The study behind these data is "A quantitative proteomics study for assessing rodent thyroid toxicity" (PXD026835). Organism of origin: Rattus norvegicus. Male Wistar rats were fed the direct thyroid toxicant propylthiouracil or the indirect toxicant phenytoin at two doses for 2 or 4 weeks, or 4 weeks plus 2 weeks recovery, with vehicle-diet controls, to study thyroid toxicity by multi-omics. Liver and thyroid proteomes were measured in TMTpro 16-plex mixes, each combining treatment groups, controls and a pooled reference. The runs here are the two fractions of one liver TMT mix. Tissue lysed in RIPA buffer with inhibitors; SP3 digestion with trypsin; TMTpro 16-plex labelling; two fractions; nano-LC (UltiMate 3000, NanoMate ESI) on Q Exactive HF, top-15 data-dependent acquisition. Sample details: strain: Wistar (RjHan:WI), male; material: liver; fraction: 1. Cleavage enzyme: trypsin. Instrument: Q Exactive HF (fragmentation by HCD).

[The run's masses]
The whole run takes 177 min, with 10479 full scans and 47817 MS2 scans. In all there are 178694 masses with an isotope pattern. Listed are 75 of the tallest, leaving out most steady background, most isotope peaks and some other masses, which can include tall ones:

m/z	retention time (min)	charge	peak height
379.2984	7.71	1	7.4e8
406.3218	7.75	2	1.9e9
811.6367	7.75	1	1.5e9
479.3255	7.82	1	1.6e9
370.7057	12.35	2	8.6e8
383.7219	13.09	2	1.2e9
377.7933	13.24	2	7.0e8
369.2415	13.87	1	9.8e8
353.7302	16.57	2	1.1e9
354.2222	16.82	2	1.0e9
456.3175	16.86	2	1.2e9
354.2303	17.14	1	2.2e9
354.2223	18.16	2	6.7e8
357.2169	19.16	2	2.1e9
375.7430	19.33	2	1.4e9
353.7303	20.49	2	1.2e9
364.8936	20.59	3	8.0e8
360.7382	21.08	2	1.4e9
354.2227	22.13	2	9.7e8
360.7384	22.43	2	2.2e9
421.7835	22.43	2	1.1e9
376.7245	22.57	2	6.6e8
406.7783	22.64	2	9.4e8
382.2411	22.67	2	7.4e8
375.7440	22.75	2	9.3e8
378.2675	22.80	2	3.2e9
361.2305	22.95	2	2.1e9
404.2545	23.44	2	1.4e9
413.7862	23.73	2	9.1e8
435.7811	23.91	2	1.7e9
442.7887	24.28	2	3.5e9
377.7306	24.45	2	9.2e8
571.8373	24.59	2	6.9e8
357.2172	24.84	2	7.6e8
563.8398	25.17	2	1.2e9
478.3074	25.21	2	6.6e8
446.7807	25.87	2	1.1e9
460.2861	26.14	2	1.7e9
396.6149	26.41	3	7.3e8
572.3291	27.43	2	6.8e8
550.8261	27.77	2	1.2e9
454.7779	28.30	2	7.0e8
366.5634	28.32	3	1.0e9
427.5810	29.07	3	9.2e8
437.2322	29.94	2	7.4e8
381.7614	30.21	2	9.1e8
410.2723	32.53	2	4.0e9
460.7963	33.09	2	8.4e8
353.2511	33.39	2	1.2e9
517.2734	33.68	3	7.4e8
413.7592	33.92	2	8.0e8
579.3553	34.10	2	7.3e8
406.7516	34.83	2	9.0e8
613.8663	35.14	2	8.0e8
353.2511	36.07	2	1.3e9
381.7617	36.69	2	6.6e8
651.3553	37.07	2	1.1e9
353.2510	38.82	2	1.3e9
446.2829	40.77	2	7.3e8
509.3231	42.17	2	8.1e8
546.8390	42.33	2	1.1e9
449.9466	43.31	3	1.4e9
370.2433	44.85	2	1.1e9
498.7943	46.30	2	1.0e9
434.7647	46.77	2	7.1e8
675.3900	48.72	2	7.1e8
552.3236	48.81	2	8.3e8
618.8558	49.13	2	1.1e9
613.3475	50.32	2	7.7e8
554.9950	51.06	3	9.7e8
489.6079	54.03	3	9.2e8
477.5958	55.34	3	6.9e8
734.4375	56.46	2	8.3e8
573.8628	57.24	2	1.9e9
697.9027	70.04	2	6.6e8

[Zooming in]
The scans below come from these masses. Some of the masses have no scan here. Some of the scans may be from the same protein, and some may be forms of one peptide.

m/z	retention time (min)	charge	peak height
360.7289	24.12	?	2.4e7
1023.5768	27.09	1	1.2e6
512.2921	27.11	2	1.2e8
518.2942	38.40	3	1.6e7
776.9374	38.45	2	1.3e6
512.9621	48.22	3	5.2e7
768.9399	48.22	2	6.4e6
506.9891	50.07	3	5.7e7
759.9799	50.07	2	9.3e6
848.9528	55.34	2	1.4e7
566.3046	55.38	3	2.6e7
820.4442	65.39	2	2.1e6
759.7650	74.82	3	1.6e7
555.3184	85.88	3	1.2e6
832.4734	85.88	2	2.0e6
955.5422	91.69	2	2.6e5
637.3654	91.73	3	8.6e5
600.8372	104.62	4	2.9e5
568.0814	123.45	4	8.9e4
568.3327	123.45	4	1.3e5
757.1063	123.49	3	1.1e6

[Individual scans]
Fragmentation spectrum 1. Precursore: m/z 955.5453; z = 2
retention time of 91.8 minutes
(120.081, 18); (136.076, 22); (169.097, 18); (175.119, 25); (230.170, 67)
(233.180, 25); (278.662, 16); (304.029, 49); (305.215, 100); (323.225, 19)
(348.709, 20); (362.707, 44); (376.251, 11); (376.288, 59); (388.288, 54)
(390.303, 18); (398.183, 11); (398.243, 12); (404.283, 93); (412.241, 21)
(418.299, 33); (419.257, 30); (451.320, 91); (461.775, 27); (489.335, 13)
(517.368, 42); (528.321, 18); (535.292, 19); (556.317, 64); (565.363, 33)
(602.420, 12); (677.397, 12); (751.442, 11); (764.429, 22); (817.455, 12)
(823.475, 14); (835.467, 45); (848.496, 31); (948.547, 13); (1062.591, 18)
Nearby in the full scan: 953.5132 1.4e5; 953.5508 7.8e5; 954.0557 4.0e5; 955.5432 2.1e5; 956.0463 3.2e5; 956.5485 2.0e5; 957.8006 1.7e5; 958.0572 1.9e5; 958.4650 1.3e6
Candidates, best first: {"[+304.2071]-VLC[+57.0215]SALNPWNK[+304.2071]": "very strong, 99%"}
Explained peaks: {"305.215": "intact tag", "404.283": "b1", "451.320": "y1", "376.288": "a1", "835.467": "b5", "517.368": "b2", "565.363": "y2", "848.496": "y4", "764.429": "b4", "1062.591": "b7", "948.547": "b6", "677.397": "b3", "817.455": "b5-18", "751.442": "y3", "398.183": "internal NPW"}

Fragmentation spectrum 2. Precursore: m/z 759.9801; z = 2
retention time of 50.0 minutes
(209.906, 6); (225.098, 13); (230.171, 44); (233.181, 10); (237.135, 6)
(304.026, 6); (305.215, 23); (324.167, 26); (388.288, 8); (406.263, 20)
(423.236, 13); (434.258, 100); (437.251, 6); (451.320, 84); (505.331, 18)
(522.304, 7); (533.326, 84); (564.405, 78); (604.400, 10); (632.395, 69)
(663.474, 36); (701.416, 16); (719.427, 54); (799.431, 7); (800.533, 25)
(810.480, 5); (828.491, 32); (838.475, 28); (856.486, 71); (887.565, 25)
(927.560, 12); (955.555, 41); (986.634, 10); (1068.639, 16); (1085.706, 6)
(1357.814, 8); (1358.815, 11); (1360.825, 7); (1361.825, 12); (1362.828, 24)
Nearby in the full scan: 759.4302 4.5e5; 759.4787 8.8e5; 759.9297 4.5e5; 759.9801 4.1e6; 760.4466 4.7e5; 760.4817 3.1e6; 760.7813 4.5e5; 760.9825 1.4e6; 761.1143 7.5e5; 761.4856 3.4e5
Candidates, best first: {"[+304.2071]-EVVSHVIK[+304.2071]": "very strong, 99%"}
Explained peaks: {"434.258": "b1", "451.320": "y1", "533.326": "b2", "564.405": "y2", "856.486": "b5", "632.395": "b3", "719.427": "b4", "955.555": "b6", "663.474": "y3", "828.491": "a5", "838.475": "b5-18", "324.167": "internal VSH", "800.533": "y4", "887.565": "y5", "305.215": "intact tag", "406.263": "a1", "505.331": "a2", "1068.639": "b7", "701.416": "b4-18", "225.098": "internal SH", "423.236": "internal VVSH", "927.560": "a6", "986.634": "y6", "604.400": "a3", "237.135": "internal HV", "437.251": "internal SHVI", "1085.706": "y7"}

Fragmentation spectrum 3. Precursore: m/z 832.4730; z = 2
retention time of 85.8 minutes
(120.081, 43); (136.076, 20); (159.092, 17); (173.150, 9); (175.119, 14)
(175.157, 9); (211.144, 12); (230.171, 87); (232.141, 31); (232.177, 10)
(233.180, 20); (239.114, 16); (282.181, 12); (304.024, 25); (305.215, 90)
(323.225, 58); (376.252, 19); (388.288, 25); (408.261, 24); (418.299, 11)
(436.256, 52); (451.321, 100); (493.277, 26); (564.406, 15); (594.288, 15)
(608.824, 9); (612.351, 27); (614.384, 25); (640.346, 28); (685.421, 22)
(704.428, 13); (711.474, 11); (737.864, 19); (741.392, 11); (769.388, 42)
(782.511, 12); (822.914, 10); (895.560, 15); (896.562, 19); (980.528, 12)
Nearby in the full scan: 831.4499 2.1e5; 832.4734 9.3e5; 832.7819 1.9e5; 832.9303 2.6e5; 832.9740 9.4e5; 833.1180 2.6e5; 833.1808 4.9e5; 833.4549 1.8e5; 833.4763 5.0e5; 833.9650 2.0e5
Candidates, best first: {"[+304.2071]-MGFEPLAYK[+304.2071]": "very strong, 99%"}
Explained peaks: {"451.321": "y1", "305.215": "intact tag", "436.256": "b1", "120.081": "imm(F)", "769.388": "b4", "640.346": "b3", "612.351": "a3", "493.277": "b2", "614.384": "y2", "408.261": "a1", "685.421": "y3", "136.076": "imm(Y)", "895.560": "y5", "282.181": "internal PLA", "211.144": "internal PL", "741.392": "a4"}

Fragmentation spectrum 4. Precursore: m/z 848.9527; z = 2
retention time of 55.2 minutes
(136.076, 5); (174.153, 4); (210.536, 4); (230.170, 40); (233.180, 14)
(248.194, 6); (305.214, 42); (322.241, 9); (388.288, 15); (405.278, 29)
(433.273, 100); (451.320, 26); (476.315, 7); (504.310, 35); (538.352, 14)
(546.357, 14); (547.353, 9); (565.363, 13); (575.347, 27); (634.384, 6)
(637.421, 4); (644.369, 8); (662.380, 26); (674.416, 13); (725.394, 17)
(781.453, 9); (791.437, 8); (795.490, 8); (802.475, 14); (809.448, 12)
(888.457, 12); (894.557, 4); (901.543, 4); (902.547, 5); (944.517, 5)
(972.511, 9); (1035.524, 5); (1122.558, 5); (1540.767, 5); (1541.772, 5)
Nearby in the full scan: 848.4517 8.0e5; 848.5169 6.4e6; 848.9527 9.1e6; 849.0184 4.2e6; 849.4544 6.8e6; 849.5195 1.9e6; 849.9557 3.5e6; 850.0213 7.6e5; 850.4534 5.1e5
Candidates, best first: {"[+304.2071]-QAASFYC[+57.0215]NK[+304.2071]": "very strong, 99%"}
Explained peaks: {"433.273": "b1", "305.214": "intact tag", "504.310": "b2", "405.278": "a1", "575.347": "b3", "451.320": "y1", "662.380": "b4", "725.394": "y3", "565.363": "y2", "809.448": "b5", "888.457": "y4", "781.453": "a5", "972.511": "b6", "547.353": "a3", "644.369": "b4-18", "791.437": "b5-18", "476.315": "a2", "634.384": "a4", "944.517": "a6", "1122.558": "y6", "1035.524": "y5", "136.076": "imm(Y)"}
Probable co-eluting peptide: [+304.2071]-QLQQVGTVSK[+304.2071], 2+, precursor 848.52. Ions: y2 538.352, b2 546.357, y3 637.421, b3 674.416, y5 795.490, b4 802.475, y6 894.557, b5 901.543

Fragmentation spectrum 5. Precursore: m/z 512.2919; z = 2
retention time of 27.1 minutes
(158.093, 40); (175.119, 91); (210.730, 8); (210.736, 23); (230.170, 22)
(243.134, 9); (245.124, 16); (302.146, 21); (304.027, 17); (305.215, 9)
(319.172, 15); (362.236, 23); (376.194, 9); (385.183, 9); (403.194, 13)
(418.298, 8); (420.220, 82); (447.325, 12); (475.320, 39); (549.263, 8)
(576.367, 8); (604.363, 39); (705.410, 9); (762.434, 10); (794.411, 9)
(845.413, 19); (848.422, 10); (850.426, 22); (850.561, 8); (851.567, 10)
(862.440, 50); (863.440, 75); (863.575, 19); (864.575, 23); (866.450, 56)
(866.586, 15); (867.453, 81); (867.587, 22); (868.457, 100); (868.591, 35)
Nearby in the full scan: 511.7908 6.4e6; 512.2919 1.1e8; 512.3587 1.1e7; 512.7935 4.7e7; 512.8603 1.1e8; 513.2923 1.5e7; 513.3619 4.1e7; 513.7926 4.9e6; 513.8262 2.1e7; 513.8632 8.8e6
Candidates, best first: {"[+304.2071]-GLETGSR": "very strong, 99%"}
Explained peaks: {"175.119": "y1", "420.220": "y4", "158.093": "y1-17", "604.363": "b3", "475.320": "b2", "362.236": "b1", "302.146": "y3-17", "245.124": "y2-17", "319.172": "y3", "403.194": "y4-17", "447.325": "a2", "762.434": "b5", "305.215": "intact tag", "705.410": "b4", "576.367": "a3", "549.263": "y5"}

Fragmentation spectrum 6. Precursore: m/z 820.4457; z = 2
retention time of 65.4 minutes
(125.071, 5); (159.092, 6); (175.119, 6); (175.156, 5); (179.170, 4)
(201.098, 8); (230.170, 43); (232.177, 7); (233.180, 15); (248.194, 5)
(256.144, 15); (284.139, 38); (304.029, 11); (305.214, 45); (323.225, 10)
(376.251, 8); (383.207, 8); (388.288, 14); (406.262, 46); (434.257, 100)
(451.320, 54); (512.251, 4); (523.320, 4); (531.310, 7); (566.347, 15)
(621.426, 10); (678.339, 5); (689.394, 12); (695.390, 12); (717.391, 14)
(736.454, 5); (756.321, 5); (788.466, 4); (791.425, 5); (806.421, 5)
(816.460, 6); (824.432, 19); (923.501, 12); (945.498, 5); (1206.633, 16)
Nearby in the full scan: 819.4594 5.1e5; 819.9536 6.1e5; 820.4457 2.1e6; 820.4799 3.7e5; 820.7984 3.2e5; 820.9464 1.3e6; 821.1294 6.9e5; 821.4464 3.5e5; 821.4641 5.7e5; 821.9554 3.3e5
Candidates, best first: {"[+304.2071]-EPWVEEDK[+304.2071]": "very strong, 99%"}
Explained peaks: {"434.257": "b1", "451.320": "y1", "406.262": "a1", "305.214": "intact tag", "284.139": "internal PW", "824.432": "y4", "1206.633": "y7", "256.144": "internal PW-28", "566.347": "y2", "717.391": "b3", "689.394": "a3", "923.501": "y5", "695.390": "y3", "383.207": "internal PWV", "531.310": "b2", "816.460": "b4", "159.092": "imm(W)", "756.321": "internal PWVEED", "806.421": "y4-18", "945.498": "b5", "512.251": "internal PWVE", "788.466": "a4"}

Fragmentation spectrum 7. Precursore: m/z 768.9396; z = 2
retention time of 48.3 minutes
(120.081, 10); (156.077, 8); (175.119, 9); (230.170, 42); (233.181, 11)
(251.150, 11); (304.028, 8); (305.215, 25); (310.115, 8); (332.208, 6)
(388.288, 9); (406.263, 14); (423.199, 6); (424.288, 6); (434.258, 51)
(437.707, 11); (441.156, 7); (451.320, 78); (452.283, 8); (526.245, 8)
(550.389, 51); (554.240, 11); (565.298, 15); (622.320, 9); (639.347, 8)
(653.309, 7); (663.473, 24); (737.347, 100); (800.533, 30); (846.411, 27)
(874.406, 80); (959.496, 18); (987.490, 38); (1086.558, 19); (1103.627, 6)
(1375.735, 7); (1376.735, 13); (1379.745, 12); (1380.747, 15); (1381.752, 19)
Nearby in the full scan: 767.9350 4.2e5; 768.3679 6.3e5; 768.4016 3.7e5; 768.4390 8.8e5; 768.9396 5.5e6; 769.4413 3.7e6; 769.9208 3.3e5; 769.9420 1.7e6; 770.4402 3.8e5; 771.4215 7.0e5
Candidates, best first: {"[+304.2071]-EMGDHLVK[+304.2071]": "very strong, 99%"}
Explained peaks: {"737.347": "b4", "874.406": "b5", "451.320": "y1", "434.258": "b1", "550.389": "y2", "987.490": "b6", "800.533": "y4", "846.411": "a5", "305.215": "intact tag", "663.473": "y3", "1086.558": "b7", "959.496": "a6", "565.298": "b2", "406.263": "a1", "251.150": "internal HL", "437.707": "b5(2+)", "622.320": "b3", "310.115": "internal GDH", "441.156": "internal MGDH", "1103.627": "y7", "423.199": "internal GDHL"}

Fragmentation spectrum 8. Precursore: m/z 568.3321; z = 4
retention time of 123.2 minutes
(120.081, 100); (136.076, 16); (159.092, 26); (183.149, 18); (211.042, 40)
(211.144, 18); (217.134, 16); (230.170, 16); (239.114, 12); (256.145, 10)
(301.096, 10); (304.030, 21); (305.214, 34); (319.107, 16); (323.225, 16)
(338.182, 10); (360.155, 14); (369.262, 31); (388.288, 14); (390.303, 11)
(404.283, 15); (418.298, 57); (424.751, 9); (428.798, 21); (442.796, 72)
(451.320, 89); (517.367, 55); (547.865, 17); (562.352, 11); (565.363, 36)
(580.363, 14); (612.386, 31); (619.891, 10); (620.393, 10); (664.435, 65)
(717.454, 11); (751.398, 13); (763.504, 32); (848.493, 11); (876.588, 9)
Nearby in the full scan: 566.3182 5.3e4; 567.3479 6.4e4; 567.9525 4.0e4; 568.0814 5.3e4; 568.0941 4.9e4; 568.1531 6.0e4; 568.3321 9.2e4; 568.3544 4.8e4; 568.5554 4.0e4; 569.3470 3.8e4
Candidates, best first: {"[+304.2071]-IVFVLC[+57.0215]SALNPWNK[+304.2071] isolated at M+1": "very strong, 99%"}
Explained peaks: {"120.081": "imm(F)", "451.320": "y1", "664.435": "b3", "418.298": "b1", "517.367": "b2", "565.363": "y2", "305.214": "intact tag", "763.504": "b4", "159.092": "imm(W)", "319.107": "internal C[+57.0215]SA", "848.493": "y4", "390.303": "a1", "301.096": "internal C[+57.0215]SA-18", "424.751": "y4(2+)", "876.588": "b5"}

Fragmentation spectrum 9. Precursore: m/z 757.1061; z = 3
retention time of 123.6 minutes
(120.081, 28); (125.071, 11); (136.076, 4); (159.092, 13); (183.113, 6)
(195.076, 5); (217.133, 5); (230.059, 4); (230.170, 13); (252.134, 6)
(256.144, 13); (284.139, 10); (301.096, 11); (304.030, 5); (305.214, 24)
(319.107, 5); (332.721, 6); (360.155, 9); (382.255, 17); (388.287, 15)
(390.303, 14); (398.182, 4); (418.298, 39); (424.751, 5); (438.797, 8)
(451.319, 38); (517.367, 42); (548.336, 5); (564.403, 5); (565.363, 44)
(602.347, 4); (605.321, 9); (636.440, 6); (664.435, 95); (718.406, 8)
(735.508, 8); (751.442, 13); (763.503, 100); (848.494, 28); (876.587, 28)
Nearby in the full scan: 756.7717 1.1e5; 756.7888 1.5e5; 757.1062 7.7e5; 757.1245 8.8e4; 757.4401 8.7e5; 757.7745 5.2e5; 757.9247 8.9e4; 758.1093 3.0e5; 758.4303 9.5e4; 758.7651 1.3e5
Relative to scan 1, this peptide measures about 359.22 Da heavier. The peaks in common include that scan's y1, y2, y3 and y4. Moved by the same mass: that scan's b1 to 763.503 (b4 here), b2 to 876.587 (b5 here).
Candidates, best first: {"[+304.2071]-IVFVLC[+57.0215]SALNPWNK[+304.2071]": "very strong, 99%"}
Explained peaks: {"763.503": "b4", "664.435": "b3", "565.363": "y2", "517.367": "b2", "418.298": "b1", "451.319": "y1", "120.081": "imm(F)", "876.587": "b5", "848.494": "y4", "305.214": "intact tag", "390.303": "a1", "751.442": "y3", "256.144": "internal PW-28", "159.092": "imm(W)", "301.096": "internal C[+57.0215]SA-18", "284.139": "internal PW", "735.508": "a4", "636.440": "a3", "424.751": "y4(2+)", "319.107": "internal C[+57.0215]SA", "548.336": "y2-17", "398.182": "internal NPW"}

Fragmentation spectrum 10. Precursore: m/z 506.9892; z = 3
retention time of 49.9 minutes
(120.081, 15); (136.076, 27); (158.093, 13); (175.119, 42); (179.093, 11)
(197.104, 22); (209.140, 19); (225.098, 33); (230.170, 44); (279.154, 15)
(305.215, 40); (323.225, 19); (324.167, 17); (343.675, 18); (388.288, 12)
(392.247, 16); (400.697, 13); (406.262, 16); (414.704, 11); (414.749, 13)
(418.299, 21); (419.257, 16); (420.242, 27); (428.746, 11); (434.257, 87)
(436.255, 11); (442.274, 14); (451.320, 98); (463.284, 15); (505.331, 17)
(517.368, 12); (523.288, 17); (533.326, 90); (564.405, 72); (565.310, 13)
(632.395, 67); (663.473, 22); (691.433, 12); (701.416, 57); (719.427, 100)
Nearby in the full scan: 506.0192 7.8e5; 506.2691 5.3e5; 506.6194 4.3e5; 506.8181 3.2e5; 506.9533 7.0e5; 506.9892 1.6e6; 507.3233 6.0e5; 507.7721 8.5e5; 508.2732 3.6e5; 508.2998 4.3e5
Same neutral mass as scan 2, at another charge and at about the same time. Shared peaks include scan 2's b1, b2, b3, b4, y1, y2 and y3.
Candidates, best first: {"[+304.2071]-EVVSHVIK[+304.2071]": "very strong, 99%"}
Explained peaks: {"719.427": "b4", "451.320": "y1", "533.326": "b2", "434.257": "b1", "564.405": "y2", "632.395": "b3", "701.416": "b4-18", "305.215": "intact tag", "225.098": "internal SH", "663.473": "y3", "197.104": "internal SH-28", "505.331": "a2", "324.167": "internal VSH", "406.262": "a1", "691.433": "a4", "428.746": "b5(2+)"}

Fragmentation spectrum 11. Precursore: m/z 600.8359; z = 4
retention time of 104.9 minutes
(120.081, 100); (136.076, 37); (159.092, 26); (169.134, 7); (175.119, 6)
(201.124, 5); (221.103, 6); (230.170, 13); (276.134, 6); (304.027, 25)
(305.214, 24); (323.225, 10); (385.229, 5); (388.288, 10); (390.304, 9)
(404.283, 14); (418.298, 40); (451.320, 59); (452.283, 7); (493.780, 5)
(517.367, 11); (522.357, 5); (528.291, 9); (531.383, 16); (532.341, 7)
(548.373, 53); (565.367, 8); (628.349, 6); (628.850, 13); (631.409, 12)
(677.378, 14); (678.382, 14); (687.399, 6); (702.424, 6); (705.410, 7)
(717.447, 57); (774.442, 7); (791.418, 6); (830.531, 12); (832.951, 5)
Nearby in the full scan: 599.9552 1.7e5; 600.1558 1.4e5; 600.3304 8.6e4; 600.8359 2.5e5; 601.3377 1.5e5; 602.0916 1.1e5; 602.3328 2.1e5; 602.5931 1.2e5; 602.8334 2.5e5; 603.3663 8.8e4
Candidates, best first: {"[+304.2071]-IIADIFQYTAQHM[+15.9949]PK[+304.2071]": "very weak, 35%", "[+304.2071]-FLHFHSVTFWVGN[+0.9840]AK[+304.2071] isolated at M+1": "very weak, 35%", "other": "very weak, 30%"}
Explained peaks, taking the likeliest candidate: {"120.081": "imm(F)", "451.320": "y1", "717.447": "b4", "548.373": "y2", "418.298": "b1", "136.076": "imm(Y)", "305.214": "intact tag", "531.383": "b2", "678.382": "y3-17", "631.409": "y3-64", "830.531": "b5", "390.304": "a1", "276.134": "internal FQ"}

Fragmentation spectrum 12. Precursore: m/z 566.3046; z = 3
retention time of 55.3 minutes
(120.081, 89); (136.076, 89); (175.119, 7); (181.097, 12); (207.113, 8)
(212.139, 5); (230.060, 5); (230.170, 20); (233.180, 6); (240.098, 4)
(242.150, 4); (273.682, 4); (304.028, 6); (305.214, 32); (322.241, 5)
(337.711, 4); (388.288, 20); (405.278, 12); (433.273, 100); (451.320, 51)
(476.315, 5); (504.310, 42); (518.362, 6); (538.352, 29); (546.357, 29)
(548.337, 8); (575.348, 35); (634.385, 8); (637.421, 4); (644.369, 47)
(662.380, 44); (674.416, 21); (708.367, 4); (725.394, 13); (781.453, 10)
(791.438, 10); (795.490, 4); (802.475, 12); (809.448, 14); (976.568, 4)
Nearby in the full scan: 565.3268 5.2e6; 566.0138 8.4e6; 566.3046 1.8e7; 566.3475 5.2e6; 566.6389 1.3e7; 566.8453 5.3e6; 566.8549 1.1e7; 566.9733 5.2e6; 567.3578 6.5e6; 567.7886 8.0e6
The same neutral mass as scan 4, in a different charge state and at about the same time. The peaks in common include scan 4's b1, b2, b3, b4, b5, y1 and y3.
Candidates, best first: {"[+304.2071]-QAASFYC[+57.0215]NK[+304.2071]": "very strong, 99%"}
Explained peaks: {"433.273": "b1", "120.081": "imm(F)", "136.076": "imm(Y)", "451.320": "y1", "644.369": "b4-18", "662.380": "b4", "504.310": "b2", "575.348": "b3", "305.214": "intact tag", "809.448": "b5", "725.394": "y3", "405.278": "a1", "791.438": "b5-18", "781.453": "a5", "548.337": "y2-17", "634.385": "a4", "476.315": "a2", "708.367": "y3-17"}

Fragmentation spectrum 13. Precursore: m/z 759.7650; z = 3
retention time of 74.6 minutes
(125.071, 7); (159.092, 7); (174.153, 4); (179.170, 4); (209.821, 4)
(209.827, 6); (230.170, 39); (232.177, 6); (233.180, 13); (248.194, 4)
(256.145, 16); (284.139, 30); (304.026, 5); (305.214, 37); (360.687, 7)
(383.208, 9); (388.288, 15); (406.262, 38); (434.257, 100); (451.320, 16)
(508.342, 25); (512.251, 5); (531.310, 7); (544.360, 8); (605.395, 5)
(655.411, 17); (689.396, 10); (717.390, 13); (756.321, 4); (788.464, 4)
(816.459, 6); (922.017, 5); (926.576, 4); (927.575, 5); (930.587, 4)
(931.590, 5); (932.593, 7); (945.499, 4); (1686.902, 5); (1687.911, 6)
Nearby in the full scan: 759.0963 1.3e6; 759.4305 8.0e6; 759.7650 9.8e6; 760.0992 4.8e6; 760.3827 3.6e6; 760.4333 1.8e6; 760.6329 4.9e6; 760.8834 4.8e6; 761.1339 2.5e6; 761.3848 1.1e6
Candidates, best first: {"[+304.2071]-EPWVEEDK[+304.2071]FGK[+304.2071] isolated at M+1": "very strong, 99%"}
Explained peaks: {"434.257": "b1", "406.262": "a1", "305.214": "intact tag", "284.139": "internal PW", "508.342": "y2", "655.411": "y3", "256.145": "internal PW-28", "451.320": "y1", "717.390": "b3", "689.396": "a3", "383.208": "internal PWV", "544.360": "y4(2+)", "159.092": "imm(W)", "531.310": "b2", "816.459": "b4", "512.251": "internal PWVE", "922.017": "y10(2+)", "945.499": "b5", "788.464": "a4", "756.321": "internal PWVEED"}

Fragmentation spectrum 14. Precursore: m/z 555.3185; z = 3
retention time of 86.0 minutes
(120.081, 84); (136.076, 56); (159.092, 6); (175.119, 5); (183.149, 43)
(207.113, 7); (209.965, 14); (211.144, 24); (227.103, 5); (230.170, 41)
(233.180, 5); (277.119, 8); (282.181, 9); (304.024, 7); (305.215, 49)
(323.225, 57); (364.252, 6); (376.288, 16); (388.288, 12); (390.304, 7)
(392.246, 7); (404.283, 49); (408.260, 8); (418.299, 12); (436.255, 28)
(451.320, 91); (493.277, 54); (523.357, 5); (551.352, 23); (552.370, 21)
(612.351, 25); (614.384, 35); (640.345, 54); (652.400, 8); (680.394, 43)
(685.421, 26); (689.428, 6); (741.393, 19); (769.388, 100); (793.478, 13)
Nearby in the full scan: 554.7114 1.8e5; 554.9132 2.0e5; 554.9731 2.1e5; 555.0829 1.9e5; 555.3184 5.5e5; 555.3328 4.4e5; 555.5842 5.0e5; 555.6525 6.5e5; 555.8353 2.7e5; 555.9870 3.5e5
The same neutral mass as scan 3, at another charge and at about the same time. The peaks in common include that scan's b1, b2, b3, b4, y1, y2 and y3.
Candidates, best first: {"[+304.2071]-MGFEPLAYK[+304.2071]": "very strong, 99%"}
Explained peaks: {"769.388": "b4", "451.320": "y1", "120.081": "imm(F)", "136.076": "imm(Y)", "493.277": "b2", "640.345": "b3", "305.215": "intact tag", "183.149": "internal PL-28", "614.384": "y2", "436.255": "b1", "685.421": "y3", "612.351": "a3", "211.144": "internal PL", "741.393": "a4", "282.181": "internal PLA", "277.119": "internal FE", "408.260": "a1", "227.103": "internal EP"}

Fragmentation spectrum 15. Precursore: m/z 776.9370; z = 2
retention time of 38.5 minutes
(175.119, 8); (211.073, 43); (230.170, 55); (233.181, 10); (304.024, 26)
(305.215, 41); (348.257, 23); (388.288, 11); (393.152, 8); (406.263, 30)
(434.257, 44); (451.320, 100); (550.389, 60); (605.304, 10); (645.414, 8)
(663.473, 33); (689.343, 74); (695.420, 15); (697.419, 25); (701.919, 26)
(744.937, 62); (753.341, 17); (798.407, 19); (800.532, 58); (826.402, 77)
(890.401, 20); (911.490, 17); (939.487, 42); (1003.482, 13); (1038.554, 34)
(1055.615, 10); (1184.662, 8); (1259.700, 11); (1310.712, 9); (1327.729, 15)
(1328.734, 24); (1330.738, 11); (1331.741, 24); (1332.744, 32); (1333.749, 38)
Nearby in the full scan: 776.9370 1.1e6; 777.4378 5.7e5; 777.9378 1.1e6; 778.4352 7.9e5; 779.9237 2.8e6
Against scan 7, this peptide measures about 15.99 Da heavier. The peaks in common include scan 7's b1, y1, y2, y3 and y4. Moved by the same mass: that scan's b4 to 753.341, b5 to 890.401, b6 to 1003.482.
Candidates, best first: {"[+304.2071]-EM[+15.9949]GDHLVK[+304.2071]": "very strong, 99%"}
Explained peaks: {"451.320": "y1", "826.402": "b5-64", "689.343": "b4-64", "744.937": "parent-64(2+)", "550.389": "y2", "800.532": "y4", "434.257": "b1", "939.487": "b6-64", "305.215": "intact tag", "1038.554": "b7-64", "663.473": "y3", "406.263": "a1", "890.401": "b5", "753.341": "b4", "1003.482": "b6", "1055.615": "y7-64"}

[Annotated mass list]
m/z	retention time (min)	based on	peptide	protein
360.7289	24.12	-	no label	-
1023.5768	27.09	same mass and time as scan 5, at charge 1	[+304.2071]-GLETGSR	Hpd
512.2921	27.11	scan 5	[+304.2071]-GLETGSR	Hpd
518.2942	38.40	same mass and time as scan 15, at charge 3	[+304.2071]-EM[+15.9949]GDHLVK[+304.2071]	Hpd
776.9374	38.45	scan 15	[+304.2071]-EM[+15.9949]GDHLVK[+304.2071]	Hpd
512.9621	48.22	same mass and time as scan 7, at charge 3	[+304.2071]-EMGDHLVK[+304.2071]	Hpd
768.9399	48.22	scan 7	[+304.2071]-EMGDHLVK[+304.2071]	Hpd
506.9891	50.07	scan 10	[+304.2071]-EVVSHVIK[+304.2071]	Hpd
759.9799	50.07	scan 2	[+304.2071]-EVVSHVIK[+304.2071]	Hpd
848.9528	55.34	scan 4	[+304.2071]-QAASFYC[+57.0215]NK[+304.2071]	Hpd
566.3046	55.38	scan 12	[+304.2071]-QAASFYC[+57.0215]NK[+304.2071]	Hpd
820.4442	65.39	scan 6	[+304.2071]-EPWVEEDK[+304.2071]	Hpd
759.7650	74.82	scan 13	[+304.2071]-EPWVEEDK[+304.2071]FGK[+304.2071] isolated at M+1	Hpd
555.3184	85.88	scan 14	[+304.2071]-MGFEPLAYK[+304.2071]	Hpd
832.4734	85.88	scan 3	[+304.2071]-MGFEPLAYK[+304.2071]	Hpd
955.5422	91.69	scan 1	[+304.2071]-VLC[+57.0215]SALNPWNK[+304.2071]	Hpd
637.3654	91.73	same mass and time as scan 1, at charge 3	[+304.2071]-VLC[+57.0215]SALNPWNK[+304.2071]	Hpd
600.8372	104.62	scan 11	[+304.2071]-IIADIFQYTAQHM[+15.9949]PK[+304.2071] (only a guess)	Mmut, if the peptide is right
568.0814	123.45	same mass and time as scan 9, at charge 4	[+304.2071]-IVFVLC[+57.0215]SALNPWNK[+304.2071]	Hpd
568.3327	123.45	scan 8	[+304.2071]-IVFVLC[+57.0215]SALNPWNK[+304.2071] isolated at M+1	Hpd
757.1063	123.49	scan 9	[+304.2071]-IVFVLC[+57.0215]SALNPWNK[+304.2071]	Hpd

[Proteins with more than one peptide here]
- Scans 1, 2, 3, 4, 5, 6, 7, 8, 9, 10, 12, 13, 14 and 15: 9 peptides of 4-hydroxyphenylpyruvate dioxygenase (Hpd, P32755). These scans cover residues 31-63, 67-88 and 120-130 of its 393 residues.